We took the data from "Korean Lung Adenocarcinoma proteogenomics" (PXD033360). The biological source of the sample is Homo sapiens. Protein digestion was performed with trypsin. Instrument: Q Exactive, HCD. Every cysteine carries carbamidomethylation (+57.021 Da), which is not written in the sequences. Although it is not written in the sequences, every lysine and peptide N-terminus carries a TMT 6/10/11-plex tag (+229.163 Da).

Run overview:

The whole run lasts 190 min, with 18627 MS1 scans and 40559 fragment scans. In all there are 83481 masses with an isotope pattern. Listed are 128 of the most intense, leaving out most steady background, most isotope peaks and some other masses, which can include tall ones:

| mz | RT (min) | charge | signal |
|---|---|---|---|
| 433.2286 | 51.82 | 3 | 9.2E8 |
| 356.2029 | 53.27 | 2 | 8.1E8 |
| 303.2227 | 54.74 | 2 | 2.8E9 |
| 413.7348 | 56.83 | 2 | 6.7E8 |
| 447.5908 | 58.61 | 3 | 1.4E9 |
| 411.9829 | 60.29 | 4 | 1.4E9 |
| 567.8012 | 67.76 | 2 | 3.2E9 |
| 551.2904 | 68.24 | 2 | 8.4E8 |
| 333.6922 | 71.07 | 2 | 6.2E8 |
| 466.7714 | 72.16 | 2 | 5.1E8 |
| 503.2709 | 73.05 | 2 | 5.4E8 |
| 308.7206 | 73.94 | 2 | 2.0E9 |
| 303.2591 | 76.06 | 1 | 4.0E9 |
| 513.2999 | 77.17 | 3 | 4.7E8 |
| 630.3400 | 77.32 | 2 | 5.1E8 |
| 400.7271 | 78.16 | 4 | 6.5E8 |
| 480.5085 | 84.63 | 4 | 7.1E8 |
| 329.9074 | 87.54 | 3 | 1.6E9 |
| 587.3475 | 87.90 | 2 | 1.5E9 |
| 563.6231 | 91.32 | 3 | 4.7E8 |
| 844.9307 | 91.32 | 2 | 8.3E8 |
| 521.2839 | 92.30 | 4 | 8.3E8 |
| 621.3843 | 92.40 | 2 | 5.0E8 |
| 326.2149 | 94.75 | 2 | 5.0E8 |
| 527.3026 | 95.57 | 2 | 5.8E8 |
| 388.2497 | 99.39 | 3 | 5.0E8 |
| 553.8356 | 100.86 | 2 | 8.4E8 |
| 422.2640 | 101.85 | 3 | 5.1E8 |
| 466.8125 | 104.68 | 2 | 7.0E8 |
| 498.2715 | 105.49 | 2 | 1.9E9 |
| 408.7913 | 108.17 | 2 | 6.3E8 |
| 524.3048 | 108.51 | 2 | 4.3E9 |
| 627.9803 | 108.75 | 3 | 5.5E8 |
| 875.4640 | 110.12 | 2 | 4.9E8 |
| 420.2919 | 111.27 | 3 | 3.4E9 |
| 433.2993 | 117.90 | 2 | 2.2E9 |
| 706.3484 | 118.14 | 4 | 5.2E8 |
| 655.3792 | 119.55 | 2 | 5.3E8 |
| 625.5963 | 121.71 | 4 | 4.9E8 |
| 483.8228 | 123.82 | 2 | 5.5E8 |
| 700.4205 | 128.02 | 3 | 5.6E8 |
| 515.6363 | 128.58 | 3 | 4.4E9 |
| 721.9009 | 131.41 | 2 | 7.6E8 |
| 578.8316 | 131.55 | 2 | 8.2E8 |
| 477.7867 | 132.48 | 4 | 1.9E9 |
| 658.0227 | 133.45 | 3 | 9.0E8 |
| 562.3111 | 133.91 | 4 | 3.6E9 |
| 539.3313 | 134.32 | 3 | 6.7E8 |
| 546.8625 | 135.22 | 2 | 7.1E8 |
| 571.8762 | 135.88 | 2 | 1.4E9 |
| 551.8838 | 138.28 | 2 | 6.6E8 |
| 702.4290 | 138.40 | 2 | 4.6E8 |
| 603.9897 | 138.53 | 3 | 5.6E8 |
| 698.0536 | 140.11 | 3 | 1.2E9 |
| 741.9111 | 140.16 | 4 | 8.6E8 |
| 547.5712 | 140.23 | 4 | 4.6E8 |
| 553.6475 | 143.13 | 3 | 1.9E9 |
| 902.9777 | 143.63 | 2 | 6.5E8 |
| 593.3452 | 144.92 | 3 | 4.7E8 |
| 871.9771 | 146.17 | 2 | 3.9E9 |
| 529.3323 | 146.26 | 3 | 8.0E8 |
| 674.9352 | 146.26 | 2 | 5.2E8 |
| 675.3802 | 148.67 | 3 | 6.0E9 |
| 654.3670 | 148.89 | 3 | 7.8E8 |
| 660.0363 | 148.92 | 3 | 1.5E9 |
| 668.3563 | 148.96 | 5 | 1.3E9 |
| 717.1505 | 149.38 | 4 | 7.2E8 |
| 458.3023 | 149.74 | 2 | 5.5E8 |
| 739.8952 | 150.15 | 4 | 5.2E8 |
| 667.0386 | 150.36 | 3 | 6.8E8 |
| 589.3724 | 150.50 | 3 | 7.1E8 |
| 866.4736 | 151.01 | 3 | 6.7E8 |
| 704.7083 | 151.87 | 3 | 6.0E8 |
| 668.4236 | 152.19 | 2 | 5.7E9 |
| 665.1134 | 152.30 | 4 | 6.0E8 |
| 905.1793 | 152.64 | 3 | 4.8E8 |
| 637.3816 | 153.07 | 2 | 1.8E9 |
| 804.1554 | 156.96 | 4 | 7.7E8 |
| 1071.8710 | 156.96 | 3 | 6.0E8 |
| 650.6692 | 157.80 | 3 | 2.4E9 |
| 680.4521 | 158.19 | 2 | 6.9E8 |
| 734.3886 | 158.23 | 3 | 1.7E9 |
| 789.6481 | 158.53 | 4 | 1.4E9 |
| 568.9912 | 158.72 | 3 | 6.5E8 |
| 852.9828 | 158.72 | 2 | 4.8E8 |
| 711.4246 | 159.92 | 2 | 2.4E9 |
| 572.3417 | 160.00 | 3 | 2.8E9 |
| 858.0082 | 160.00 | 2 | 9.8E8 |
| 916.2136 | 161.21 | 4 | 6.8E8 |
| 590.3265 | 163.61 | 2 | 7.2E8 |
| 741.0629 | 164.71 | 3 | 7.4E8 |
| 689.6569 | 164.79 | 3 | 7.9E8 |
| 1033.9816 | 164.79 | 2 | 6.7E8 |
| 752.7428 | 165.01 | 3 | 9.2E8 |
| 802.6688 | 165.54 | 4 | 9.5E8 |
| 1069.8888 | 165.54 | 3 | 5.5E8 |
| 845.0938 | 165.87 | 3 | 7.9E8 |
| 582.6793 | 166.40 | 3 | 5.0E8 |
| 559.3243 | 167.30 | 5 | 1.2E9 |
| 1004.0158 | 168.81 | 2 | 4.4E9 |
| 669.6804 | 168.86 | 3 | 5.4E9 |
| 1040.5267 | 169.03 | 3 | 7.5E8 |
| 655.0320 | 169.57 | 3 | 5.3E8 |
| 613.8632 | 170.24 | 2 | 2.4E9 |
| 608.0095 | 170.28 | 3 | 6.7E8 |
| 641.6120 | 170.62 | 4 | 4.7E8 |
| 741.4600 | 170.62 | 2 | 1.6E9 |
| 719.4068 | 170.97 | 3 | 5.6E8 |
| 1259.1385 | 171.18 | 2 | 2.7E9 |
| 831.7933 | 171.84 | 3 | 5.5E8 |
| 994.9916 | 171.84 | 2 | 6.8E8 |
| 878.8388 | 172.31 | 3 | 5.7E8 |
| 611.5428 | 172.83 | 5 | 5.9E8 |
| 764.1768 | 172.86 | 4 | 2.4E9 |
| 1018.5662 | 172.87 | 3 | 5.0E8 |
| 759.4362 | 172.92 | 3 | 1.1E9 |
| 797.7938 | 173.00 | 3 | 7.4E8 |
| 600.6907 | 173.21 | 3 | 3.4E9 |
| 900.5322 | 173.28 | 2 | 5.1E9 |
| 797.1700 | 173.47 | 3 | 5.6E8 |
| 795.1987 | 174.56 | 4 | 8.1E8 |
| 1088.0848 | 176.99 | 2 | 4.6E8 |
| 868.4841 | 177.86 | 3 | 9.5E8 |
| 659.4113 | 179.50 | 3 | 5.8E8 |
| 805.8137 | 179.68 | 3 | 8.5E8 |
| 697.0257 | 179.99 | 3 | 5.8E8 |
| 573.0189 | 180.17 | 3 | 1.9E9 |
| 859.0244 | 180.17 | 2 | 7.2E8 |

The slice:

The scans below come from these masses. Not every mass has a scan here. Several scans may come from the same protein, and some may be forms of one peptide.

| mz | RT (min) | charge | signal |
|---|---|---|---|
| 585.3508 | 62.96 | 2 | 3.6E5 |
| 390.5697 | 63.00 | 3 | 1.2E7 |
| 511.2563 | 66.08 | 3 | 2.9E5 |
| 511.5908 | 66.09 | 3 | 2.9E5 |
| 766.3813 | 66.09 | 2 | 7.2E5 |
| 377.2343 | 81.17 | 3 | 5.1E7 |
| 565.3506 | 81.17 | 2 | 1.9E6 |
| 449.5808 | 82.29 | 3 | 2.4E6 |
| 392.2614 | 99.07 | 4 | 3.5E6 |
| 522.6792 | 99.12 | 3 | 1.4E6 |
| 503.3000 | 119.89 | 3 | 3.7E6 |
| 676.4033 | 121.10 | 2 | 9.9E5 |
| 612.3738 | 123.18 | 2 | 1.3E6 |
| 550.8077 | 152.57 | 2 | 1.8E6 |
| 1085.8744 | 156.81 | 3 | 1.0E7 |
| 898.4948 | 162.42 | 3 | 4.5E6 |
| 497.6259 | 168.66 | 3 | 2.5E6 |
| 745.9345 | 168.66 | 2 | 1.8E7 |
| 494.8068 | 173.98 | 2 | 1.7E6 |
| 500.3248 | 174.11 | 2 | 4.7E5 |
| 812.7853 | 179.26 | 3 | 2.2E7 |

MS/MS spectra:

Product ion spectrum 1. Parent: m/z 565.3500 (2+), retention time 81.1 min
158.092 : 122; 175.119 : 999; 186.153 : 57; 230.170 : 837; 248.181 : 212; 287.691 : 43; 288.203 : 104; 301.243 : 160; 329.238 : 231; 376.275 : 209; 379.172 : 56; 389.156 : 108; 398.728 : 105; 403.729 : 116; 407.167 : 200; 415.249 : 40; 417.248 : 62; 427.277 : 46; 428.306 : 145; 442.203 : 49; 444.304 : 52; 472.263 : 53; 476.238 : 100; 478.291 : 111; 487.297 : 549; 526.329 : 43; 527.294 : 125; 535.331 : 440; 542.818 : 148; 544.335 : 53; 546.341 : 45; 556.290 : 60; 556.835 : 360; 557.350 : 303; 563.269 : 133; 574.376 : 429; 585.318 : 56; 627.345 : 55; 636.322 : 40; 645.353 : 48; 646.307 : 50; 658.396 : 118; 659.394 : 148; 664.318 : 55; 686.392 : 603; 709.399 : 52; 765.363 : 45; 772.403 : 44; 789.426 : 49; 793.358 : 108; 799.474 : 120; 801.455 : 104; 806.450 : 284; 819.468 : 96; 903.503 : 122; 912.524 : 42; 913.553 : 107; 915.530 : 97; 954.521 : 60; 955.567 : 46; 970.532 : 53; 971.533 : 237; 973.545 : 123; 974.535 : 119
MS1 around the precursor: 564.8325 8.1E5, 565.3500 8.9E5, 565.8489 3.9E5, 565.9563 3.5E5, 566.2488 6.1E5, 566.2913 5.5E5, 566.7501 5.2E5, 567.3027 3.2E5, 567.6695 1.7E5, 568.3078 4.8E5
Proposed peptides: {"VVEEIRR": 0.95}
Protein: Peroxisomal multifunctional enzyme type 2 (HSD17B4, P51659)
Assignments:
158.092 : 122 "y1-NH3"; 175.119 : 999 "y1"; 186.153 : 57 "unknown"; 230.170 : 837 "whole tag"; 248.181 : 212 "unknown"; 287.691 : 43 "unknown"; 288.203 : 104 "unknown"; 301.243 : 160 "a1"; 329.238 : 231 "b1"; 376.275 : 209 "unknown"; 379.172 : 56 "unknown"; 389.156 : 108 "unknown"; 398.728 : 105 "unknown"; 403.729 : 116 "unknown"; 407.167 : 200 "unknown"; 415.249 : 40 "unknown"; 417.248 : 62 "unknown"; 427.277 : 46 "y3-NH3"; 428.306 : 145 "b2"; 442.203 : 49 "unknown"; 444.304 : 52 "y3"; 472.263 : 53 "unknown"; 476.238 : 100 "unknown"; 478.291 : 111 "b6++"; 487.297 : 549 "unknown"; 526.329 : 43 "unknown"; 527.294 : 125 "unknown"; 535.331 : 440 "unknown"; 542.818 : 148 "unknown"; 544.335 : 53 "unknown"; 546.341 : 45 "unknown"; 556.290 : 60 "unknown"; 556.835 : 360 "precursor-NH3++"; 557.350 : 303 "b3"; 563.269 : 133 "unknown"; 574.376 : 429 "unknown"; 585.318 : 56 "unknown"; 627.345 : 55 "unknown"; 636.322 : 40 "unknown"; 645.353 : 48 "unknown"; 646.307 : 50 "unknown"; 658.396 : 118 "a4"; 659.394 : 148 "unknown"; 664.318 : 55 "unknown"; 686.392 : 603 "b4"; 709.399 : 52 "unknown"; 765.363 : 45 "unknown"; 772.403 : 44 "unknown"; 789.426 : 49 "unknown"; 793.358 : 108 "unknown"; 799.474 : 120 "b5"; 801.455 : 104 "y6"; 806.450 : 284 "unknown"; 819.468 : 96 "unknown"; 903.503 : 122 "unknown"; 912.524 : 42 "unknown"; 913.553 : 107 "unknown"; 915.530 : 97 "unknown"; 954.521 : 60 "unknown"; 955.567 : 46 "b6"; 970.532 : 53 "unknown"; 971.533 : 237 "unknown"; 973.545 : 123 "unknown"; 974.535 : 119 "unknown"

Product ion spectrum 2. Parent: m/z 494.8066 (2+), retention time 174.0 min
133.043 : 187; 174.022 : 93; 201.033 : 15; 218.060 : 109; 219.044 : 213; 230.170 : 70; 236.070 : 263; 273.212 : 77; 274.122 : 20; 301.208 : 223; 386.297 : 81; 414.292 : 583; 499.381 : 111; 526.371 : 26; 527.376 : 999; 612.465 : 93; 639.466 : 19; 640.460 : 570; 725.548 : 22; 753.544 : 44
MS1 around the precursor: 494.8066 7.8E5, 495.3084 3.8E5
Proposed peptides: {"ALLLLCG": 0.98}
Protein: Annexin A5 (ANXA5, P08758) (or a close relative)
Assignments:
133.043 : 187 "imm(C(cam))"; 174.022 : 93 "unknown"; 201.033 : 15 "unknown"; 218.060 : 109 "y2-H2O"; 219.044 : 213 "unknown"; 230.170 : 70 "whole tag"; 236.070 : 263 "y2"; 273.212 : 77 "a1"; 274.122 : 20 "LC internal"; 301.208 : 223 "b1"; 386.297 : 81 "a2"; 414.292 : 583 "b2"; 499.381 : 111 "a3"; 526.371 : 26 "unknown"; 527.376 : 999 "b3"; 612.465 : 93 "a4"; 639.466 : 19 "unknown"; 640.460 : 570 "b4"; 725.548 : 22 "a5"; 753.544 : 44 "b5"

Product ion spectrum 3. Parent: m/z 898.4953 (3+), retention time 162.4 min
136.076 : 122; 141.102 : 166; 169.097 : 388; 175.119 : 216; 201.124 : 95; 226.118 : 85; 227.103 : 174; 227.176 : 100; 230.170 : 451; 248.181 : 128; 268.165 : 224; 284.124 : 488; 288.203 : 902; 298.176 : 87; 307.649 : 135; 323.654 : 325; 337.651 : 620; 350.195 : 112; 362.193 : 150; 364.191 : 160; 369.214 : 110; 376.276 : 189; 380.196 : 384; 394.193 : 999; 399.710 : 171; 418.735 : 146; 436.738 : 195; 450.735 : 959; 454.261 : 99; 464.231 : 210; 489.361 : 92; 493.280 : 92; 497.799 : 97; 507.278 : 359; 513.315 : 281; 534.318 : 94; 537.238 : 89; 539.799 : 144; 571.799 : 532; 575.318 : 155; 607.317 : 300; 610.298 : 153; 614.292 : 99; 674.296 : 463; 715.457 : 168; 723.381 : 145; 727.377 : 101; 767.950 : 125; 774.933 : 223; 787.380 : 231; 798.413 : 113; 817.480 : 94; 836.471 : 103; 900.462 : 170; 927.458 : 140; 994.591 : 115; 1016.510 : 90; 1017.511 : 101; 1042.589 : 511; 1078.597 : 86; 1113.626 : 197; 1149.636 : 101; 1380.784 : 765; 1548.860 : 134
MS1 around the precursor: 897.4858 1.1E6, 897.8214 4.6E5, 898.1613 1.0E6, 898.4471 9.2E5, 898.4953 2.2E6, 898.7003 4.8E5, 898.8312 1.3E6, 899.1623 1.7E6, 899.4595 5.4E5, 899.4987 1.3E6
Proposed peptides: {"CM[Oxidation]HLLLEAVPAVAPQTSILDLR picked at isotope +1": 0.99}
Protein: Peroxidasin homolog (PXDN, Q92626)
Assignments:
136.076 : 122 "unknown"; 141.102 : 166 "PA-CO internal"; 169.097 : 388 "PA internal"; 175.119 : 216 "y1"; 201.124 : 95 "SI internal"; 226.118 : 85 "PQ internal"; 227.103 : 174 "unknown"; 227.176 : 100 "LL internal"; 230.170 : 451 "whole tag"; 248.181 : 128 "unknown"; 268.165 : 224 "AVP internal"; 284.124 : 488 "unknown"; 288.203 : 902 "y2"; 298.176 : 87 "unknown"; 307.649 : 135 "unknown"; 323.654 : 325 "unknown"; 337.651 : 620 "b3++"; 350.195 : 112 "unknown"; 362.193 : 150 "unknown"; 364.191 : 160 "unknown"; 369.214 : 110 "unknown"; 376.276 : 189 "unknown"; 380.196 : 384 "unknown"; 394.193 : 999 "b4++"; 399.710 : 171 "unknown"; 418.735 : 146 "unknown"; 436.738 : 195 "unknown"; 450.735 : 959 "b5++"; 454.261 : 99 "unknown"; 464.231 : 210 "unknown"; 489.361 : 92 "unknown"; 493.280 : 92 "unknown"; 497.799 : 97 "unknown"; 507.278 : 359 "b6++"; 513.315 : 281 "unknown"; 534.318 : 94 "unknown"; 537.238 : 89 "b2"; 539.799 : 144 "unknown"; 571.799 : 532 "b7++"; 575.318 : 155 "unknown"; 607.317 : 300 "b8++"; 610.298 : 153 "b3-CH4SO"; 614.292 : 99 "unknown"; 674.296 : 463 "b3"; 715.457 : 168 "unknown"; 723.381 : 145 "b4-CH4SO"; 727.377 : 101 "unknown"; 767.950 : 125 "unknown"; 774.933 : 223 "unknown"; 787.380 : 231 "b4"; 798.413 : 113 "unknown"; 817.480 : 94 "y7"; 836.471 : 103 "unknown"; 900.462 : 170 "b5"; 927.458 : 140 "unknown"; 994.591 : 115 "unknown"; 1016.510 : 90 "unknown"; 1017.511 : 101 "unknown"; 1042.589 : 511 "y9"; 1078.597 : 86 "b7-CH4SO"; 1113.626 : 197 "y10"; 1149.636 : 101 "b8-CH4SO"; 1380.784 : 765 "y13"; 1548.860 : 134 "unknown"

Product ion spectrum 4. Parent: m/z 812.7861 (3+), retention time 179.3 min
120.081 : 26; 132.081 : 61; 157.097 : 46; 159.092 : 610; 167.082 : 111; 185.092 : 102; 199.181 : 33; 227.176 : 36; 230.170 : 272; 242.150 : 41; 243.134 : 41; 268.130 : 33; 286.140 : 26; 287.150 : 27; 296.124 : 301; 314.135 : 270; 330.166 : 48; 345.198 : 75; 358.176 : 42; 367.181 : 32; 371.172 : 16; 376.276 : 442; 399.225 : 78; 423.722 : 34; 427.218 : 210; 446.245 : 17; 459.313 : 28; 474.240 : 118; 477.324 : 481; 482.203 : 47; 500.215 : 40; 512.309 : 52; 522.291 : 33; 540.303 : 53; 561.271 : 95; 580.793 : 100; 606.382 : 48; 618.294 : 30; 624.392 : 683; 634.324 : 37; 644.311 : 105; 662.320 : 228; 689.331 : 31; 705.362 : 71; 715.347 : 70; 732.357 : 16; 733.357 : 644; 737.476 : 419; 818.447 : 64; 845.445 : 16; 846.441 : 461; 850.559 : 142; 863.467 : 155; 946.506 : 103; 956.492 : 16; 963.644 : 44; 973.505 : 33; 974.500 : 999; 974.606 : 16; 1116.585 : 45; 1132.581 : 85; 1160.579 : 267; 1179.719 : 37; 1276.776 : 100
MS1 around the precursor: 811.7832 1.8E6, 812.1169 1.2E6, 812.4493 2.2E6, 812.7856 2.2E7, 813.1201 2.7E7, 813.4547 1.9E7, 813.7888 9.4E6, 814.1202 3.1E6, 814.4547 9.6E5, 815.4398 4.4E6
Proposed peptides: {"DESTALQWPSELLIFTK": 0.99}
Protein: G patch domain-containing protein 8 (GPATCH8, Q9UKJ3)
Assignments:
120.081 : 26 "imm(F)"; 132.081 : 61 "unknown"; 157.097 : 46 "PS-CO internal"; 159.092 : 610 "imm(W)"; 167.082 : 111 "PS-H2O internal"; 185.092 : 102 "PS internal"; 199.181 : 33 "LL-CO internal"; 227.176 : 36 "LL internal"; 230.170 : 272 "whole tag"; 242.150 : 41 "LQ internal"; 243.134 : 41 "EL internal"; 268.130 : 33 "unknown"; 286.140 : 26 "unknown"; 287.150 : 27 "unknown"; 296.124 : 301 "PSE-H2O internal"; 314.135 : 270 "PSE internal"; 330.166 : 48 "SEL internal"; 345.198 : 75 "b1"; 358.176 : 42 "unknown"; 367.181 : 32 "unknown"; 371.172 : 16 "WPS internal"; 376.276 : 442 "y1"; 399.225 : 78 "unknown"; 423.722 : 34 "unknown"; 427.218 : 210 "PSEL internal"; 446.245 : 17 "a2"; 459.313 : 28 "y2-H2O"; 474.240 : 118 "b2"; 477.324 : 481 "y2"; 482.203 : 47 "unknown"; 500.215 : 40 "WPSE internal"; 512.309 : 52 "unknown"; 522.291 : 33 "unknown"; 540.303 : 53 "PSELL internal"; 561.271 : 95 "b3"; 580.793 : 100 "unknown"; 606.382 : 48 "y3-H2O"; 618.294 : 30 "unknown"; 624.392 : 683 "y3"; 634.324 : 37 "a4"; 644.311 : 105 "b4-H2O"; 662.320 : 228 "b4"; 689.331 : 31 "unknown"; 705.362 : 71 "a5"; 715.347 : 70 "b5-H2O"; 732.357 : 16 "unknown"; 733.357 : 644 "b5"; 737.476 : 419 "y4"; 818.447 : 64 "a6"; 845.445 : 16 "unknown"; 846.441 : 461 "b6"; 850.559 : 142 "y5"; 863.467 : 155 "unknown"; 946.506 : 103 "a7"; 956.492 : 16 "b7-H2O"; 963.644 : 44 "y6"; 973.505 : 33 "unknown"; 974.500 : 999 "b7"; 974.606 : 16 "unknown"; 1116.585 : 45 "unknown"; 1132.581 : 85 "a8"; 1160.579 : 267 "b8"; 1179.719 : 37 "y8"; 1276.776 : 100 "y9"

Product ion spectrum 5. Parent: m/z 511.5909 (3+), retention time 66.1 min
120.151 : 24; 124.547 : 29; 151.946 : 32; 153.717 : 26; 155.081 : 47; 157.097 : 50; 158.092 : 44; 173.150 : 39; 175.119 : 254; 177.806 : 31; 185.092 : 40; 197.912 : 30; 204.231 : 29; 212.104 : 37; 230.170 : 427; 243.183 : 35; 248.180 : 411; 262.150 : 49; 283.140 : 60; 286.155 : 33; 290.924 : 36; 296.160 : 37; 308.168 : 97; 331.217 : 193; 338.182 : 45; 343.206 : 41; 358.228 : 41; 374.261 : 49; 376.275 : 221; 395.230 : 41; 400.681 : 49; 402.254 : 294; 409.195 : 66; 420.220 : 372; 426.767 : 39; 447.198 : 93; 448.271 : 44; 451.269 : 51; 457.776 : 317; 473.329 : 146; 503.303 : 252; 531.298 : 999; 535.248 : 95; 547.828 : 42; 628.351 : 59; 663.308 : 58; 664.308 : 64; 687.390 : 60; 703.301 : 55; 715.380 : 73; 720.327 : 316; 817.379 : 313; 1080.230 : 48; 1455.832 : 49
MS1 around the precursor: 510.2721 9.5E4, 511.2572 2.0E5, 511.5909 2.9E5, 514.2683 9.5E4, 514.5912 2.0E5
Proposed peptides: {"TAEPSPGQDGTSR picked at isotope +1": 0.99}
Protein: PALM2-AKAP2 fusion protein (PALM2AKAP2, Q9Y2D5)
Assignments:
120.151 : 24 "unknown"; 124.547 : 29 "unknown"; 151.946 : 32 "unknown"; 153.717 : 26 "unknown"; 155.081 : 47 "PG internal"; 157.097 : 50 "PS-CO internal"; 158.092 : 44 "y1-NH3"; 173.150 : 39 "unknown"; 175.119 : 254 "y1"; 177.806 : 31 "unknown"; 185.092 : 40 "PS internal"; 197.912 : 30 "unknown"; 204.231 : 29 "unknown"; 212.104 : 37 "unknown"; 230.170 : 427 "whole tag"; 243.183 : 35 "unknown"; 248.180 : 411 "unknown"; 262.150 : 49 "y2"; 283.140 : 60 "PGQ internal"; 286.155 : 33 "unknown"; 290.924 : 36 "unknown"; 296.160 : 37 "unknown"; 308.168 : 97 "unknown"; 331.217 : 193 "b1"; 338.182 : 45 "unknown"; 343.206 : 41 "unknown"; 358.228 : 41 "unknown"; 374.261 : 49 "a2"; 376.275 : 221 "unknown"; 395.230 : 41 "unknown"; 400.681 : 49 "y8-NH3++"; 402.254 : 294 "b2"; 409.195 : 66 "y8++"; 420.220 : 372 "y4"; 426.767 : 39 "unknown"; 447.198 : 93 "unknown"; 448.271 : 44 "unknown"; 451.269 : 51 "unknown"; 457.776 : 317 "unknown"; 473.329 : 146 "unknown"; 503.303 : 252 "a3"; 531.298 : 999 "b3"; 535.248 : 95 "y5"; 547.828 : 42 "unknown"; 628.351 : 59 "b4"; 663.308 : 58 "y6"; 664.308 : 64 "y6 13C"; 687.390 : 60 "a5"; 703.301 : 55 "y7-NH3"; 715.380 : 73 "b5"; 720.327 : 316 "y7"; 817.379 : 313 "y8"; 1080.230 : 48 "unknown"; 1455.832 : 49 "unknown"

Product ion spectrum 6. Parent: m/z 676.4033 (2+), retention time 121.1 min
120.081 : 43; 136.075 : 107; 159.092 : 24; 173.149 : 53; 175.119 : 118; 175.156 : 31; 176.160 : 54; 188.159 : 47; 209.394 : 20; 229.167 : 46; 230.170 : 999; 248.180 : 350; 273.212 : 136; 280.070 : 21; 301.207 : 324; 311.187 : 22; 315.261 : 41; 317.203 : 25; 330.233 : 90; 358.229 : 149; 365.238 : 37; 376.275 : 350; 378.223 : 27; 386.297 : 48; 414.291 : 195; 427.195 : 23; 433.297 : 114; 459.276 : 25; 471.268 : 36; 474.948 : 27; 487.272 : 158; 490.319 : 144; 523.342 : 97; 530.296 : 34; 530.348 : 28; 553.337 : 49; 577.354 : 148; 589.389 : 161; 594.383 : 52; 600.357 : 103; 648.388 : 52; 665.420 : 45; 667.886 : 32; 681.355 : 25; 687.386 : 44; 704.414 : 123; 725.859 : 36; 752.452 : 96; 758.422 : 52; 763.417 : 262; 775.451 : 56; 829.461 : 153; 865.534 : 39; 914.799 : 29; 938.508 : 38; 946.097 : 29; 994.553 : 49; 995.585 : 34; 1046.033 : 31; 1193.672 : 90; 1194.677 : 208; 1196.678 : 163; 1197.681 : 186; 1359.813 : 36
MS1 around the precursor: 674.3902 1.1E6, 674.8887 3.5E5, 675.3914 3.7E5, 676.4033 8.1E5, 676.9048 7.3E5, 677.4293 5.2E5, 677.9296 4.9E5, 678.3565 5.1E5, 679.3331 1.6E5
Proposed peptides: {"QEISAAFK": 0.99}
Protein: Annexin A5 (ANXA5, P08758)
Assignments:
120.081 : 43 "imm(F)"; 136.075 : 107 "unknown"; 159.092 : 24 "unknown"; 173.149 : 53 "unknown"; 175.119 : 118 "unknown"; 175.156 : 31 "unknown"; 176.160 : 54 "unknown"; 188.159 : 47 "unknown"; 209.394 : 20 "unknown"; 229.167 : 46 "unknown"; 230.170 : 999 "whole tag"; 248.180 : 350 "unknown"; 273.212 : 136 "unknown"; 280.070 : 21 "unknown"; 301.207 : 324 "unknown"; 311.187 : 22 "unknown"; 315.261 : 41 "unknown"; 317.203 : 25 "unknown"; 330.233 : 90 "a1"; 358.229 : 149 "b1"; 365.238 : 37 "unknown"; 376.275 : 350 "y1"; 378.223 : 27 "unknown"; 386.297 : 48 "unknown"; 414.291 : 195 "unknown"; 427.195 : 23 "unknown"; 433.297 : 114 "unknown"; 459.276 : 25 "a2"; 471.268 : 36 "unknown"; 474.948 : 27 "unknown"; 487.272 : 158 "b2"; 490.319 : 144 "unknown"; 523.342 : 97 "y2"; 530.296 : 34 "unknown"; 530.348 : 28 "unknown"; 553.337 : 49 "unknown"; 577.354 : 148 "y3-NH3"; 589.389 : 161 "unknown"; 594.383 : 52 "y3"; 600.357 : 103 "b3"; 648.388 : 52 "y4-NH3"; 665.420 : 45 "y4"; 667.886 : 32 "precursor-NH3++"; 681.355 : 25 "unknown"; 687.386 : 44 "b4"; 704.414 : 123 "unknown"; 725.859 : 36 "unknown"; 752.452 : 96 "y5"; 758.422 : 52 "b5"; 763.417 : 262 "unknown"; 775.451 : 56 "unknown"; 829.461 : 153 "b6"; 865.534 : 39 "y6"; 914.799 : 29 "unknown"; 938.508 : 38 "unknown"; 946.097 : 29 "unknown"; 994.553 : 49 "unknown"; 995.585 : 34 "unknown"; 1046.033 : 31 "unknown"; 1193.672 : 90 "unknown"; 1194.677 : 208 "unknown"; 1196.678 : 163 "unknown"; 1197.681 : 186 "unknown"; 1359.813 : 36 "unknown"

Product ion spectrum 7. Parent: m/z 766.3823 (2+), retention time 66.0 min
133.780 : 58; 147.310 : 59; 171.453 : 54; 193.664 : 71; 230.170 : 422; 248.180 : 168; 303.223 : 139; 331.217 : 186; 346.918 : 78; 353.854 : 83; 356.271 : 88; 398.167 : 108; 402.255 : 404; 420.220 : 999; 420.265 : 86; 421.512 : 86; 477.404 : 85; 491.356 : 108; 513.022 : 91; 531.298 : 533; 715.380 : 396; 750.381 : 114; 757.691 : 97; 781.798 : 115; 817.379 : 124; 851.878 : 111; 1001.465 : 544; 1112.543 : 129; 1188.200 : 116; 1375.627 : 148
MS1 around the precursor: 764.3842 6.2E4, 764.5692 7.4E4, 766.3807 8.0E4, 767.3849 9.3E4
Proposed peptides: {"TAEPSPGQDGTSR": 0.90}
Protein: PALM2-AKAP2 fusion protein (PALM2AKAP2, Q9Y2D5)
Assignments:
133.780 : 58 "unknown"; 147.310 : 59 "unknown"; 171.453 : 54 "unknown"; 193.664 : 71 "unknown"; 230.170 : 422 "whole tag"; 248.180 : 168 "unknown"; 303.223 : 139 "a1"; 331.217 : 186 "b1"; 346.918 : 78 "unknown"; 353.854 : 83 "unknown"; 356.271 : 88 "unknown"; 398.167 : 108 "PGQD internal"; 402.255 : 404 "b2"; 420.220 : 999 "y4"; 420.265 : 86 "unknown"; 421.512 : 86 "unknown"; 477.404 : 85 "unknown"; 491.356 : 108 "unknown"; 513.022 : 91 "unknown"; 531.298 : 533 "b3"; 715.380 : 396 "b5"; 750.381 : 114 "unknown"; 757.691 : 97 "unknown"; 781.798 : 115 "unknown"; 817.379 : 124 "y8"; 851.878 : 111 "unknown"; 1001.465 : 544 "y10"; 1112.543 : 129 "b9"; 1188.200 : 116 "unknown"; 1375.627 : 148 "unknown"

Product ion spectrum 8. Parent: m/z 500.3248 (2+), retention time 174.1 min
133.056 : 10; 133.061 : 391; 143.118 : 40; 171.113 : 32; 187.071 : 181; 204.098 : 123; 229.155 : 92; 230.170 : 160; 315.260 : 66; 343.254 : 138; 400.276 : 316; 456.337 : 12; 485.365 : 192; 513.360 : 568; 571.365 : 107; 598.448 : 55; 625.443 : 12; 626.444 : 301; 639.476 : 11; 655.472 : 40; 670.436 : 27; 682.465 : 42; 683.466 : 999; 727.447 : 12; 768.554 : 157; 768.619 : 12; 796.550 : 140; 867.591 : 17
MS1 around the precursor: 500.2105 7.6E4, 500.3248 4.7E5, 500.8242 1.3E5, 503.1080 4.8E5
Proposed peptides: {"LGLLGLAN": 0.99}
Protein: Peroxisomal multifunctional enzyme type 2 (HSD17B4, P51659)
Assignments:
133.056 : 10 "unknown"; 133.061 : 391 "y1"; 143.118 : 40 "GL-CO internal"; 171.113 : 32 "GL internal"; 187.071 : 181 "y2-NH3"; 204.098 : 123 "y2"; 229.155 : 92 "unknown"; 230.170 : 160 "whole tag"; 315.260 : 66 "a1"; 343.254 : 138 "b1"; 400.276 : 316 "b2"; 456.337 : 12 "unknown"; 485.365 : 192 "a3"; 513.360 : 568 "b3"; 571.365 : 107 "unknown"; 598.448 : 55 "a4"; 625.443 : 12 "unknown"; 626.444 : 301 "b4"; 639.476 : 11 "unknown"; 655.472 : 40 "a5"; 670.436 : 27 "unknown"; 682.465 : 42 "unknown"; 683.466 : 999 "b5"; 727.447 : 12 "unknown"; 768.554 : 157 "a6"; 768.619 : 12 "unknown"; 796.550 : 140 "b6"; 867.591 : 17 "b7"

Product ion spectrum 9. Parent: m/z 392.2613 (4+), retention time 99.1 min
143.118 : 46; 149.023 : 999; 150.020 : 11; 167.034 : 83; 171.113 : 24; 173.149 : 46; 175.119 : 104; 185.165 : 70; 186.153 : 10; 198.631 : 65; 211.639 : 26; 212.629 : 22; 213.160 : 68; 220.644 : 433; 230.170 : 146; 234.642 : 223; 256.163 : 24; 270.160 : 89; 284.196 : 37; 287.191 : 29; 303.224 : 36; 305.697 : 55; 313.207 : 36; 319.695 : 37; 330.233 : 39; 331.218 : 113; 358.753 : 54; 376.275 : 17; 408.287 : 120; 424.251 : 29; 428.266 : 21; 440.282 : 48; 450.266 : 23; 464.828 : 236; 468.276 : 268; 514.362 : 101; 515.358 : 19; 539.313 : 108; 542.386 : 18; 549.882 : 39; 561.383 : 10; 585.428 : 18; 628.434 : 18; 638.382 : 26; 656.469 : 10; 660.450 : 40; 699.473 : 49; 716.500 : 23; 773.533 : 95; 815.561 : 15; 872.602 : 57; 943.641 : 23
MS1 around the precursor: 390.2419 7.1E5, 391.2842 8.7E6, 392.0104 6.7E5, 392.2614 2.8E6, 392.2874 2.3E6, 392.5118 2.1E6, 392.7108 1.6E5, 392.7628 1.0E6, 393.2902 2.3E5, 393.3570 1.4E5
Proposed peptides: {"THAVLVALKR": 0.99}
Protein: Proteasome subunit alpha type-1 (PSMA1, P25786)
Assignments:
143.118 : 46 "AV-CO internal"; 149.023 : 999 "unknown"; 150.020 : 11 "unknown"; 167.034 : 83 "unknown"; 171.113 : 24 "AV internal"; 173.149 : 46 "unknown"; 175.119 : 104 "y1"; 185.165 : 70 "VL-CO internal"; 186.153 : 10 "unknown"; 198.631 : 65 "unknown"; 211.639 : 26 "unknown"; 212.629 : 22 "unknown"; 213.160 : 68 "VL internal"; 220.644 : 433 "unknown"; 230.170 : 146 "whole tag"; 234.642 : 223 "b2++"; 256.163 : 24 "unknown"; 270.160 : 89 "b3++"; 284.196 : 37 "AVL internal"; 287.191 : 29 "unknown"; 303.224 : 36 "a1"; 305.697 : 55 "unknown"; 313.207 : 36 "unknown"; 319.695 : 37 "b4++"; 330.233 : 39 "unknown"; 331.218 : 113 "b1"; 358.753 : 54 "y4++"; 376.275 : 17 "unknown"; 408.287 : 120 "y5++"; 424.251 : 29 "unknown"; 428.266 : 21 "unknown"; 440.282 : 48 "a2"; 450.266 : 23 "b2-H2O"; 464.828 : 236 "y6++"; 468.276 : 268 "b2"; 514.362 : 101 "y7++"; 515.358 : 19 "unknown"; 539.313 : 108 "b3"; 542.386 : 18 "ALK internal"; 549.882 : 39 "y8++"; 561.383 : 10 "unknown"; 585.428 : 18 "unknown"; 628.434 : 18 "y3-NH3"; 638.382 : 26 "b4"; 656.469 : 10 "unknown"; 660.450 : 40 "unknown"; 699.473 : 49 "y4-NH3"; 716.500 : 23 "y4"; 773.533 : 95 "unknown"; 815.561 : 15 "y5"; 872.602 : 57 "unknown"; 943.641 : 23 "unknown"

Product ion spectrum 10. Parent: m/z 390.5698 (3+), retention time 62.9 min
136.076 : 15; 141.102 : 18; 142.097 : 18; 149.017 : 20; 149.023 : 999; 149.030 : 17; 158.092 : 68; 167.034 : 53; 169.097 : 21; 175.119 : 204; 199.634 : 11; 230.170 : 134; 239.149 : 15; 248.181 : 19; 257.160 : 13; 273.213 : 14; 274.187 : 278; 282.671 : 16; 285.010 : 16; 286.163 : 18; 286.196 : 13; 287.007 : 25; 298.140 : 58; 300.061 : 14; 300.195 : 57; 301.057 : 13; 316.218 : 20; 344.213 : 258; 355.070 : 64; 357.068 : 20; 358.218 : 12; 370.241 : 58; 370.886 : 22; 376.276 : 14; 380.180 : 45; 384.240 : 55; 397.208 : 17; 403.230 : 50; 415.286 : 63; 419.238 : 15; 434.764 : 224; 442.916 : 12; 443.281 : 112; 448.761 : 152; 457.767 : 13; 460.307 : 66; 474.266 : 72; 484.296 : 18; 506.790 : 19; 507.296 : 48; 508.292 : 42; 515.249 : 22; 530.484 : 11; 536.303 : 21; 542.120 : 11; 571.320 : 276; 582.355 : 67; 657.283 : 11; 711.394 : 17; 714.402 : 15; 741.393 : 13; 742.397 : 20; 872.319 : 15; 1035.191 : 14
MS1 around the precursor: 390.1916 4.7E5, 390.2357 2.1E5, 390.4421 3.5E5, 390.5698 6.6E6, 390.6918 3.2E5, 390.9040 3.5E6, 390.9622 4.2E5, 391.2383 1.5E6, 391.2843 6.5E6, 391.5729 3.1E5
Proposed peptides: {"NVRPAEVR": 0.99}
Protein: Nuclear pore membrane glycoprotein 210 (NUP210, Q8TEM1)
Assignments:
136.076 : 15 "unknown"; 141.102 : 18 "PA-CO internal"; 142.097 : 18 "unknown"; 149.017 : 20 "unknown"; 149.023 : 999 "unknown"; 149.030 : 17 "unknown"; 158.092 : 68 "y1-NH3"; 167.034 : 53 "unknown"; 169.097 : 21 "PA internal"; 175.119 : 204 "y1"; 199.634 : 11 "unknown"; 230.170 : 134 "whole tag"; 239.149 : 15 "unknown"; 248.181 : 19 "unknown"; 257.160 : 13 "y2-NH3"; 273.213 : 14 "unknown"; 274.187 : 278 "y2"; 282.671 : 16 "unknown"; 285.010 : 16 "unknown"; 286.163 : 18 "y5++"; 286.196 : 13 "unknown"; 287.007 : 25 "unknown"; 298.140 : 58 "PAE internal"; 300.061 : 14 "unknown"; 300.195 : 57 "b3++"; 301.057 : 13 "unknown"; 316.218 : 20 "a1"; 344.213 : 258 "b1"; 355.070 : 64 "unknown"; 357.068 : 20 "unknown"; 358.218 : 12 "unknown"; 370.241 : 58 "unknown"; 370.886 : 22 "unknown"; 376.276 : 14 "unknown"; 380.180 : 45 "unknown"; 384.240 : 55 "b5++"; 397.208 : 17 "PAEV internal"; 403.230 : 50 "y3"; 415.286 : 63 "a2"; 419.238 : 15 "unknown"; 434.764 : 224 "unknown"; 442.916 : 12 "unknown"; 443.281 : 112 "b2"; 448.761 : 152 "b6++"; 457.767 : 13 "unknown"; 460.307 : 66 "unknown"; 474.266 : 72 "y4"; 484.296 : 18 "unknown"; 506.790 : 19 "unknown"; 507.296 : 48 "unknown"; 508.292 : 42 "unknown"; 515.249 : 22 "unknown"; 530.484 : 11 "unknown"; 536.303 : 21 "unknown"; 542.120 : 11 "unknown"; 571.320 : 276 "y5"; 582.355 : 67 "b3-NH3"; 657.283 : 11 "unknown"; 711.394 : 17 "unknown"; 714.402 : 15 "unknown"; 741.393 : 13 "unknown"; 742.397 : 20 "unknown"; 872.319 : 15 "unknown"; 1035.191 : 14 "unknown"

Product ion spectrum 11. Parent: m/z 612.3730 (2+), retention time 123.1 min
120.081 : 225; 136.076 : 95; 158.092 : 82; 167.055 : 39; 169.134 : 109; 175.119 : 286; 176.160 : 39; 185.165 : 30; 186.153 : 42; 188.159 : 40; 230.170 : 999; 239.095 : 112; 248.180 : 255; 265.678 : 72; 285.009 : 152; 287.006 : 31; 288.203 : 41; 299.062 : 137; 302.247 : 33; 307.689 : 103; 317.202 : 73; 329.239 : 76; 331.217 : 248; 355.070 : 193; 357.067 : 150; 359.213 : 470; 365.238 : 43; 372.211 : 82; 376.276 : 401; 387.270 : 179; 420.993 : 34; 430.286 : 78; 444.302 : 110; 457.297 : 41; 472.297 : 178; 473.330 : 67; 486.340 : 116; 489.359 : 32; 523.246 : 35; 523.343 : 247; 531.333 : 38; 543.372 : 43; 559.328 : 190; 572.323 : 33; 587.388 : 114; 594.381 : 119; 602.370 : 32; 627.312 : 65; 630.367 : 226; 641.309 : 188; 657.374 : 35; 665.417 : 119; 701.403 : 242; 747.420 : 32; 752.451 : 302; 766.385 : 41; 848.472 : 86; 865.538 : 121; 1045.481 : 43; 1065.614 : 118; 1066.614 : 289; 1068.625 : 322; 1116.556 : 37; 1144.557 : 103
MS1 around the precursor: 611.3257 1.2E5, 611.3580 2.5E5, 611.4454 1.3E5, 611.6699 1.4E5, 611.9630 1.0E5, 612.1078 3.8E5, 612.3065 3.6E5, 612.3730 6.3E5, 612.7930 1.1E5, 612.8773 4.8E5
Compared with scan 6, the neutral mass is about 128.06 Da lighter. Shared peaks include that scan's y1, y2, y3, y4, y5 and y6. Moved by the same mass: that scan's b2 to 359.213 (b1 here), b3 to 472.297 (b2 here), b4 to 559.328 (b3 here), b5 to 630.367 (b4 here), b6 to 701.403 (b5 here).
Proposed peptides: {"EISAAFK": 0.99}
Protein: Annexin A5 (ANXA5, P08758)
Assignments:
120.081 : 225 "imm(F)"; 136.076 : 95 "unknown"; 158.092 : 82 "unknown"; 167.055 : 39 "unknown"; 169.134 : 109 "unknown"; 175.119 : 286 "unknown"; 176.160 : 39 "unknown"; 185.165 : 30 "unknown"; 186.153 : 42 "unknown"; 188.159 : 40 "unknown"; 230.170 : 999 "whole tag"; 239.095 : 112 "unknown"; 248.180 : 255 "unknown"; 265.678 : 72 "unknown"; 285.009 : 152 "unknown"; 287.006 : 31 "unknown"; 288.203 : 41 "unknown"; 299.062 : 137 "unknown"; 302.247 : 33 "unknown"; 307.689 : 103 "unknown"; 317.202 : 73 "unknown"; 329.239 : 76 "unknown"; 331.217 : 248 "a1"; 355.070 : 193 "unknown"; 357.067 : 150 "unknown"; 359.213 : 470 "b1"; 365.238 : 43 "unknown"; 372.211 : 82 "unknown"; 376.276 : 401 "y1"; 387.270 : 179 "unknown"; 420.993 : 34 "unknown"; 430.286 : 78 "unknown"; 444.302 : 110 "a2"; 457.297 : 41 "unknown"; 472.297 : 178 "b2"; 473.330 : 67 "unknown"; 486.340 : 116 "unknown"; 489.359 : 32 "unknown"; 523.246 : 35 "unknown"; 523.343 : 247 "y2"; 531.333 : 38 "a3"; 543.372 : 43 "unknown"; 559.328 : 190 "b3"; 572.323 : 33 "unknown"; 587.388 : 114 "unknown"; 594.381 : 119 "y3"; 602.370 : 32 "a4"; 627.312 : 65 "unknown"; 630.367 : 226 "b4"; 641.309 : 188 "unknown"; 657.374 : 35 "unknown"; 665.417 : 119 "y4"; 701.403 : 242 "b5"; 747.420 : 32 "unknown"; 752.451 : 302 "y5"; 766.385 : 41 "unknown"; 848.472 : 86 "b6"; 865.538 : 121 "y6"; 1045.481 : 43 "unknown"; 1065.614 : 118 "unknown"; 1066.614 : 289 "unknown"; 1068.625 : 322 "unknown"; 1116.556 : 37 "unknown"; 1144.557 : 103 "unknown"

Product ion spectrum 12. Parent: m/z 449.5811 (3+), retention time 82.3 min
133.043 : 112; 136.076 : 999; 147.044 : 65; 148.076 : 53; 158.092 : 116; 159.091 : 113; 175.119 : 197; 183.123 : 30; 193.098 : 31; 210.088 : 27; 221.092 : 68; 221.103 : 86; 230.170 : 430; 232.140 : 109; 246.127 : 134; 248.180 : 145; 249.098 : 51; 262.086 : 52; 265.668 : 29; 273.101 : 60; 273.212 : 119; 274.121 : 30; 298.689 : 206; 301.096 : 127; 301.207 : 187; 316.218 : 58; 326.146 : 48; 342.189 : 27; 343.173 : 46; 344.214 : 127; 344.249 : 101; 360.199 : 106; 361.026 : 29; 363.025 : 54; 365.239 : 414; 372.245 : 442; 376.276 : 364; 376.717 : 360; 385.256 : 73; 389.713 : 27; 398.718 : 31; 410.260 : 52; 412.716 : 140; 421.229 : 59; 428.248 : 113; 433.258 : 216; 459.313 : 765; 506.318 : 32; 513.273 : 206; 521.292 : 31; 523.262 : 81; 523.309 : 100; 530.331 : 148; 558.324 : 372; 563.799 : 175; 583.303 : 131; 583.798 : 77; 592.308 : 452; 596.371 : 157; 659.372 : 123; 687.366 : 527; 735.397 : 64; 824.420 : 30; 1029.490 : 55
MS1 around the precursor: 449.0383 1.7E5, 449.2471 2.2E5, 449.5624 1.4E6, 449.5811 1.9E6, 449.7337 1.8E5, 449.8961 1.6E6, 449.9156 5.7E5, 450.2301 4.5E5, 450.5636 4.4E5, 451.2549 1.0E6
Proposed peptides: {"AAWEHM[Oxidation]K": 0.99}
Protein: Peroxisomal multifunctional enzyme type 2 (HSD17B4, P51659)
Assignments:
133.043 : 112 "unknown"; 136.076 : 999 "unknown"; 147.044 : 65 "unknown"; 148.076 : 53 "unknown"; 158.092 : 116 "unknown"; 159.091 : 113 "imm(W)"; 175.119 : 197 "unknown"; 183.123 : 30 "unknown"; 193.098 : 31 "unknown"; 210.088 : 27 "unknown"; 221.092 : 68 "unknown"; 221.103 : 86 "unknown"; 230.170 : 430 "whole tag"; 232.140 : 109 "unknown"; 246.127 : 134 "unknown"; 248.180 : 145 "unknown"; 249.098 : 51 "unknown"; 262.086 : 52 "unknown"; 265.668 : 29 "unknown"; 273.101 : 60 "unknown"; 273.212 : 119 "a1"; 274.121 : 30 "unknown"; 298.689 : 206 "unknown"; 301.096 : 127 "unknown"; 301.207 : 187 "b1"; 316.218 : 58 "unknown"; 326.146 : 48 "unknown"; 342.189 : 27 "unknown"; 343.173 : 46 "unknown"; 344.214 : 127 "unknown"; 344.249 : 101 "a2"; 360.199 : 106 "unknown"; 361.026 : 29 "unknown"; 363.025 : 54 "unknown"; 365.239 : 414 "unknown"; 372.245 : 442 "b2"; 376.276 : 364 "y1"; 376.717 : 360 "unknown"; 385.256 : 73 "unknown"; 389.713 : 27 "unknown"; 398.718 : 31 "unknown"; 410.260 : 52 "unknown"; 412.716 : 140 "b5++"; 421.229 : 59 "unknown"; 428.248 : 113 "precursor-CH4SO+++"; 433.258 : 216 "unknown"; 459.313 : 765 "y2-CH4SO"; 506.318 : 32 "unknown"; 513.273 : 206 "unknown"; 521.292 : 31 "unknown"; 523.262 : 81 "unknown"; 523.309 : 100 "y2"; 530.331 : 148 "a3"; 558.324 : 372 "b3"; 563.799 : 175 "unknown"; 583.303 : 131 "unknown"; 583.798 : 77 "unknown"; 592.308 : 452 "unknown"; 596.371 : 157 "y3-CH4SO"; 659.372 : 123 "a4"; 687.366 : 527 "b4"; 735.397 : 64 "unknown"; 824.420 : 30 "b5"; 1029.490 : 55 "unknown"

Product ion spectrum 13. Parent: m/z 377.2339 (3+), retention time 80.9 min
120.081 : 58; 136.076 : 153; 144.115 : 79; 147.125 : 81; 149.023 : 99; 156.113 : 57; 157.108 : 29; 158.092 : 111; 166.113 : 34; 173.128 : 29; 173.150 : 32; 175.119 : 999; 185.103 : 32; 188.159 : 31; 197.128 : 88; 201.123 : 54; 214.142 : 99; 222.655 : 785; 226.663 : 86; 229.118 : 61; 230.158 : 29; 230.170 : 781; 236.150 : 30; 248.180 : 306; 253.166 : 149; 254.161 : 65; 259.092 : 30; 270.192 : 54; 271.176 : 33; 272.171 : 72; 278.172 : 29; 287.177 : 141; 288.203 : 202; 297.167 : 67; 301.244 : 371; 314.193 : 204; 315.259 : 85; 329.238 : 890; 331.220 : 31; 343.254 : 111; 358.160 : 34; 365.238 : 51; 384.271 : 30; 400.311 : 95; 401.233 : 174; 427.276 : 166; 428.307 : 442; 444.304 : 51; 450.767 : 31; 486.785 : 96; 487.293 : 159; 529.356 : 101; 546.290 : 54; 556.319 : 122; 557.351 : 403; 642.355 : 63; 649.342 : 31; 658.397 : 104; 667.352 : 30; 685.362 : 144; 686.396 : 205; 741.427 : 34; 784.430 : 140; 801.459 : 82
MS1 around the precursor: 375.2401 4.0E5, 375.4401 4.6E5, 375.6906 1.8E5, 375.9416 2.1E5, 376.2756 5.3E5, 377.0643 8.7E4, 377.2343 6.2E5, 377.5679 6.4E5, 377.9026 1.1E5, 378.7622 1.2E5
The same neutral mass as scan 1, at another charge and at about the same time. Shared peaks include that scan's b1, b2, b3, b4, y1, y3 and y6.
Proposed peptides: {"VVEEIRR": 0.99}
Protein: Peroxisomal multifunctional enzyme type 2 (HSD17B4, P51659)
Assignments:
120.081 : 58 "unknown"; 136.076 : 153 "unknown"; 144.115 : 79 "unknown"; 147.125 : 81 "unknown"; 149.023 : 99 "unknown"; 156.113 : 57 "unknown"; 157.108 : 29 "y1-H2O"; 158.092 : 111 "y1-NH3"; 166.113 : 34 "y2++"; 173.128 : 29 "unknown"; 173.150 : 32 "unknown"; 175.119 : 999 "y1"; 185.103 : 32 "unknown"; 188.159 : 31 "unknown"; 197.128 : 88 "unknown"; 201.123 : 54 "VE-CO internal"; 214.142 : 99 "y3-NH3++"; 222.655 : 785 "y3++"; 226.663 : 86 "unknown"; 229.118 : 61 "VE internal"; 230.158 : 29 "unknown"; 230.170 : 781 "whole tag"; 236.150 : 30 "unknown"; 248.180 : 306 "unknown"; 253.166 : 149 "unknown"; 254.161 : 65 "unknown"; 259.092 : 30 "EE internal"; 270.192 : 54 "IR internal"; 271.176 : 33 "unknown"; 272.171 : 72 "unknown"; 278.172 : 29 "y4-H2O++"; 287.177 : 141 "y4++"; 288.203 : 202 "unknown"; 297.167 : 67 "unknown"; 301.244 : 371 "a1"; 314.193 : 204 "y2-NH3"; 315.259 : 85 "unknown"; 329.238 : 890 "b1"; 331.220 : 31 "y2"; 343.254 : 111 "unknown"; 358.160 : 34 "VEE internal"; 365.238 : 51 "unknown"; 384.271 : 30 "unknown"; 400.311 : 95 "a2"; 401.233 : 174 "y6++"; 427.276 : 166 "y3-NH3"; 428.307 : 442 "b2"; 444.304 : 51 "y3"; 450.767 : 31 "unknown"; 486.785 : 96 "unknown"; 487.293 : 159 "unknown"; 529.356 : 101 "a3"; 546.290 : 54 "unknown"; 556.319 : 122 "y4-NH3"; 557.351 : 403 "b3"; 642.355 : 63 "unknown"; 649.342 : 31 "unknown"; 658.397 : 104 "a4"; 667.352 : 30 "unknown"; 685.362 : 144 "y5-NH3"; 686.396 : 205 "b4"; 741.427 : 34 "unknown"; 784.430 : 140 "y6-NH3"; 801.459 : 82 "y6"

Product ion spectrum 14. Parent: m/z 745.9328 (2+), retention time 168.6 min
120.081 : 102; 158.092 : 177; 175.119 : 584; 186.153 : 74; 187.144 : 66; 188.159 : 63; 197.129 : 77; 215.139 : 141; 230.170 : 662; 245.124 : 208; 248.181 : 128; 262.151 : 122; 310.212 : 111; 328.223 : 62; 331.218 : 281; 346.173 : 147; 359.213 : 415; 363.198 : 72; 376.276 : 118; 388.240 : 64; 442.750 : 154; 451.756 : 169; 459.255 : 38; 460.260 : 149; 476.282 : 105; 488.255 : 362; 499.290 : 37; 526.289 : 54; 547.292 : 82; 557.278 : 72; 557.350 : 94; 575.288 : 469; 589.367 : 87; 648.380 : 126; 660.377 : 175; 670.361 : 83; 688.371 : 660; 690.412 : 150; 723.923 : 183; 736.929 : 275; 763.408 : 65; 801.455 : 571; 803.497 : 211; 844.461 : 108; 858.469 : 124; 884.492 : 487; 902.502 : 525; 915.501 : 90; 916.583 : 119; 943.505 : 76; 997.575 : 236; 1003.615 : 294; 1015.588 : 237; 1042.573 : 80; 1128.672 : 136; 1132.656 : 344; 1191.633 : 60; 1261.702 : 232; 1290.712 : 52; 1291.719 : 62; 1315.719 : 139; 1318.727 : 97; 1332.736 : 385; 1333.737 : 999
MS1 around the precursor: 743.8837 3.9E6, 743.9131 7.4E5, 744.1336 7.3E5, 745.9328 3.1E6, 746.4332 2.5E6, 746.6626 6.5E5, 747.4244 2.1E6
Proposed peptides: {"EESILTLLTSR": 0.99}
Protein: Annexin A5 (ANXA5, P08758)
Assignments:
120.081 : 102 "unknown"; 158.092 : 177 "y1-NH3"; 175.119 : 584 "y1"; 186.153 : 74 "unknown"; 187.144 : 66 "LT-CO internal"; 188.159 : 63 "unknown"; 197.129 : 77 "LT-H2O internal"; 215.139 : 141 "LT internal"; 230.170 : 662 "whole tag"; 245.124 : 208 "y2-NH3"; 248.181 : 128 "unknown"; 262.151 : 122 "y2"; 310.212 : 111 "ILT-H2O internal"; 328.223 : 62 "ILT internal"; 331.218 : 281 "a1"; 346.173 : 147 "y3-NH3"; 359.213 : 415 "b1"; 363.198 : 72 "y3"; 376.276 : 118 "unknown"; 388.240 : 64 "unknown"; 442.750 : 154 "unknown"; 451.756 : 169 "unknown"; 459.255 : 38 "y4-NH3"; 460.260 : 149 "a2"; 476.282 : 105 "y4"; 488.255 : 362 "b2"; 499.290 : 37 "unknown"; 526.289 : 54 "unknown"; 547.292 : 82 "a3"; 557.278 : 72 "b3-H2O"; 557.350 : 94 "unknown"; 575.288 : 469 "b3"; 589.367 : 87 "y5"; 648.380 : 126 "unknown"; 660.377 : 175 "a4"; 670.361 : 83 "b4-H2O"; 688.371 : 660 "b4"; 690.412 : 150 "y6"; 723.923 : 183 "unknown"; 736.929 : 275 "precursor-H2O++"; 763.408 : 65 "unknown"; 801.455 : 571 "b5"; 803.497 : 211 "y7"; 844.461 : 108 "unknown"; 858.469 : 124 "unknown"; 884.492 : 487 "b6-H2O"; 902.502 : 525 "b6"; 915.501 : 90 "unknown"; 916.583 : 119 "y8"; 943.505 : 76 "unknown"; 997.575 : 236 "b7-H2O"; 1003.615 : 294 "y9"; 1015.588 : 237 "b7"; 1042.573 : 80 "unknown"; 1128.672 : 136 "b8"; 1132.656 : 344 "y10"; 1191.633 : 60 "unknown"; 1261.702 : 232 "unknown"; 1290.712 : 52 "unknown"; 1291.719 : 62 "unknown"; 1315.719 : 139 "unknown"; 1318.727 : 97 "unknown"; 1332.736 : 385 "unknown"; 1333.737 : 999 "unknown"

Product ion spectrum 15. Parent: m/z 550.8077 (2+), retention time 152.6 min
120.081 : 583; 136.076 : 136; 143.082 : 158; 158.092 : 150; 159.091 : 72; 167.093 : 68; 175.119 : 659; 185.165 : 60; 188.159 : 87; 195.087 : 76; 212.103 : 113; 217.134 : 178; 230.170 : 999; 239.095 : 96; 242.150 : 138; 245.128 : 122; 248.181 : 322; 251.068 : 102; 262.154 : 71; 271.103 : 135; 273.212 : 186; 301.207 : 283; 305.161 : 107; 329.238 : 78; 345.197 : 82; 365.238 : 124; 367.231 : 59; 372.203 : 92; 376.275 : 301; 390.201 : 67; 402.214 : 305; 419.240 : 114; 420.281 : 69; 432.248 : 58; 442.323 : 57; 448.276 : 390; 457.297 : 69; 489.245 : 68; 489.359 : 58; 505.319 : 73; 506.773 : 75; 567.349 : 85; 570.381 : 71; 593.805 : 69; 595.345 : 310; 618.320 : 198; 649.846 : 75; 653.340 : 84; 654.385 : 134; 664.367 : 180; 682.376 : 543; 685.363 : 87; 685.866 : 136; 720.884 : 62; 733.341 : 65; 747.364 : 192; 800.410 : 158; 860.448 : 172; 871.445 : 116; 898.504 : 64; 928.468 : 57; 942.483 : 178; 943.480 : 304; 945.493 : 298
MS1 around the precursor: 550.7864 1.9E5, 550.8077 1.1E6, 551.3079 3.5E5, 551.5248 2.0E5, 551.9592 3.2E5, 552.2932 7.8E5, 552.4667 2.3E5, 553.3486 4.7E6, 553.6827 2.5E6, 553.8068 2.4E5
Proposed peptides: {"AFFSPFR": 0.98}
Protein: Peroxidasin homolog (PXDN, Q92626)
Assignments:
120.081 : 583 "imm(F)"; 136.076 : 136 "unknown"; 143.082 : 158 "unknown"; 158.092 : 150 "y1-NH3"; 159.091 : 72 "unknown"; 167.093 : 68 "unknown"; 175.119 : 659 "y1"; 185.165 : 60 "unknown"; 188.159 : 87 "unknown"; 195.087 : 76 "unknown"; 212.103 : 113 "unknown"; 217.134 : 178 "unknown"; 230.170 : 999 "whole tag"; 239.095 : 96 "unknown"; 242.150 : 138 "unknown"; 245.128 : 122 "y4-NH3++"; 248.181 : 322 "unknown"; 251.068 : 102 "unknown"; 262.154 : 71 "unknown"; 271.103 : 135 "unknown"; 273.212 : 186 "a1"; 301.207 : 283 "b1"; 305.161 : 107 "y2-NH3"; 329.238 : 78 "unknown"; 345.197 : 82 "unknown"; 365.238 : 124 "unknown"; 367.231 : 59 "unknown"; 372.203 : 92 "unknown"; 376.275 : 301 "unknown"; 390.201 : 67 "unknown"; 402.214 : 305 "y3-NH3"; 419.240 : 114 "y3"; 420.281 : 69 "a2"; 432.248 : 58 "unknown"; 442.323 : 57 "unknown"; 448.276 : 390 "b2"; 457.297 : 69 "unknown"; 489.245 : 68 "y4-NH3"; 489.359 : 58 "unknown"; 505.319 : 73 "unknown"; 506.773 : 75 "unknown"; 567.349 : 85 "a3"; 570.381 : 71 "unknown"; 593.805 : 69 "unknown"; 595.345 : 310 "b3"; 618.320 : 198 "unknown"; 649.846 : 75 "unknown"; 653.340 : 84 "y5"; 654.385 : 134 "a4"; 664.367 : 180 "b4-H2O"; 682.376 : 543 "b4"; 685.363 : 87 "unknown"; 685.866 : 136 "unknown"; 720.884 : 62 "unknown"; 733.341 : 65 "unknown"; 747.364 : 192 "unknown"; 800.410 : 158 "y6"; 860.448 : 172 "unknown"; 871.445 : 116 "unknown"; 898.504 : 64 "unknown"; 928.468 : 57 "unknown"; 942.483 : 178 "unknown"; 943.480 : 304 "unknown"; 945.493 : 298 "unknown"

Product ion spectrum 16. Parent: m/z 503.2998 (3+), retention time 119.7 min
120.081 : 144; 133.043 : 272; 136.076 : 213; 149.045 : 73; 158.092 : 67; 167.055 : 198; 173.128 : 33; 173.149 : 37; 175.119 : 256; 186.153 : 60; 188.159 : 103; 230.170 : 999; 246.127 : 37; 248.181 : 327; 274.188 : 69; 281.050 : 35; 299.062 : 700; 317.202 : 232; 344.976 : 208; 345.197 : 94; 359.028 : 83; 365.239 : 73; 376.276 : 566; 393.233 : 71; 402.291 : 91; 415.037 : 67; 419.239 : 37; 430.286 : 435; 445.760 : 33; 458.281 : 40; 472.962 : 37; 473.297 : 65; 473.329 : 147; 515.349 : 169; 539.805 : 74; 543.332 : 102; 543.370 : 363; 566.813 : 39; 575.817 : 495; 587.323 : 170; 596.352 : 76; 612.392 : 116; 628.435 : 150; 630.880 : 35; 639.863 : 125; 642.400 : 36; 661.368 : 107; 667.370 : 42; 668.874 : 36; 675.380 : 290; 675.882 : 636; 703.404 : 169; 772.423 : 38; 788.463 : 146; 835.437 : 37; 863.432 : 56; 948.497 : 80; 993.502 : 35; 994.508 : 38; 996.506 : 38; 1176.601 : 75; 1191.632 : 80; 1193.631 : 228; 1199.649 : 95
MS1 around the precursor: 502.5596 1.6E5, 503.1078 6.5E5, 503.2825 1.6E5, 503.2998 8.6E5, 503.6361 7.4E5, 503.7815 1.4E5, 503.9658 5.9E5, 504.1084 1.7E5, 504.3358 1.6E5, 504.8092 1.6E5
Proposed peptides: {"SILCCLRK": 0.99}
Protein: Prostaglandin E synthase 3 (PTGES3, Q15185)
Assignments:
120.081 : 144 "unknown"; 133.043 : 272 "imm(C(cam))"; 136.076 : 213 "unknown"; 149.045 : 73 "unknown"; 158.092 : 67 "unknown"; 167.055 : 198 "unknown"; 173.128 : 33 "unknown"; 173.149 : 37 "unknown"; 175.119 : 256 "unknown"; 186.153 : 60 "unknown"; 188.159 : 103 "unknown"; 230.170 : 999 "whole tag"; 246.127 : 37 "unknown"; 248.181 : 327 "unknown"; 274.188 : 69 "unknown"; 281.050 : 35 "unknown"; 299.062 : 700 "unknown"; 317.202 : 232 "b1"; 344.976 : 208 "unknown"; 345.197 : 94 "unknown"; 359.028 : 83 "unknown"; 365.239 : 73 "unknown"; 376.276 : 566 "y1"; 393.233 : 71 "unknown"; 402.291 : 91 "a2"; 415.037 : 67 "unknown"; 419.239 : 37 "unknown"; 430.286 : 435 "b2"; 445.760 : 33 "unknown"; 458.281 : 40 "unknown"; 472.962 : 37 "unknown"; 473.297 : 65 "unknown"; 473.329 : 147 "unknown"; 515.349 : 169 "y2-NH3"; 539.805 : 74 "y6++"; 543.332 : 102 "unknown"; 543.370 : 363 "b3"; 566.813 : 39 "b7++"; 575.817 : 495 "unknown"; 587.323 : 170 "unknown"; 596.352 : 76 "y7++"; 612.392 : 116 "unknown"; 628.435 : 150 "y3-NH3"; 630.880 : 35 "unknown"; 639.863 : 125 "unknown"; 642.400 : 36 "unknown"; 661.368 : 107 "unknown"; 667.370 : 42 "unknown"; 668.874 : 36 "unknown"; 675.380 : 290 "unknown"; 675.882 : 636 "unknown"; 703.404 : 169 "b4"; 772.423 : 38 "unknown"; 788.463 : 146 "y4-NH3"; 835.437 : 37 "a5"; 863.432 : 56 "b5"; 948.497 : 80 "y5-NH3"; 993.502 : 35 "unknown"; 994.508 : 38 "unknown"; 996.506 : 38 "unknown"; 1176.601 : 75 "unknown"; 1191.632 : 80 "unknown"; 1193.631 : 228 "unknown"; 1199.649 : 95 "unknown"

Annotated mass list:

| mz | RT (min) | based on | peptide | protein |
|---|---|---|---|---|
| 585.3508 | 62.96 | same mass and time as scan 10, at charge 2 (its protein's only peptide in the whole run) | NVRPAEVR | NUP210 (rests on one peptide) |
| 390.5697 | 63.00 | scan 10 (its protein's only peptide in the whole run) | NVRPAEVR | NUP210 (rests on one peptide) |
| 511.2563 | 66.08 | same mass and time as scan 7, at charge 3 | TAEPSPGQDGTSR | PALM2AKAP2 |
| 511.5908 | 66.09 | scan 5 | TAEPSPGQDGTSR picked at isotope +1 | PALM2AKAP2 |
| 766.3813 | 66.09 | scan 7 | TAEPSPGQDGTSR | PALM2AKAP2 |
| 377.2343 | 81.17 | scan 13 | VVEEIRR | HSD17B4 |
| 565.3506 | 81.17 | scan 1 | VVEEIRR | HSD17B4 |
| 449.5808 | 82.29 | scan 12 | AAWEHM[Oxidation]K | HSD17B4 |
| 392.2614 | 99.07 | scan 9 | THAVLVALKR | PSMA1 |
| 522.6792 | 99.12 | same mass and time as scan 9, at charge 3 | THAVLVALKR | PSMA1 |
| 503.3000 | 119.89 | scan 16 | SILCCLRK | PTGES3 |
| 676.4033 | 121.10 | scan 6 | QEISAAFK | ANXA5 |
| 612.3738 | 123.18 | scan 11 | EISAAFK | ANXA5 |
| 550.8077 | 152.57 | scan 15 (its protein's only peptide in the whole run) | AFFSPFR | PXDN (rests on one peptide) |
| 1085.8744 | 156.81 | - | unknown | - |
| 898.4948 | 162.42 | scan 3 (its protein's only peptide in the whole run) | CM[Oxidation]HLLLEAVPAVAPQTSILDLR picked at isotope +1 | PXDN (rests on one peptide) |
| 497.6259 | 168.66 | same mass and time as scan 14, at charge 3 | EESILTLLTSR | ANXA5 |
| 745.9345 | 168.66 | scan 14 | EESILTLLTSR | ANXA5 |
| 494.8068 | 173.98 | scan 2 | ALLLLCG | ANXA5 (or a close relative) |
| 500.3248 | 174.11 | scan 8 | LGLLGLAN | HSD17B4 |
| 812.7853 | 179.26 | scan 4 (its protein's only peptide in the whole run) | DESTALQWPSELLIFTK | GPATCH8 (rests on one peptide) |

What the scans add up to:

- Scans 1, 8, 12 and 13: 3 peptides of Peroxisomal multifunctional enzyme type 2 (HSD17B4, P51659). These scans cover residues 58-64, 133-139 and 169-176 of its 736 residues.
- Scans 2, 6, 11 and 14: 4 peptides of Annexin A5 (ANXA5, P08758). These scans cover residues 35-45, 51-58 and 311-317 of its 320 residues. 1 of the peptides could also come from a close relative.
- Scans 3 and 15: 2 peptides of Peroxidasin homolog (PXDN, Q92626). These scans cover residues 49-70 and 1101-1107 of its 1479 residues.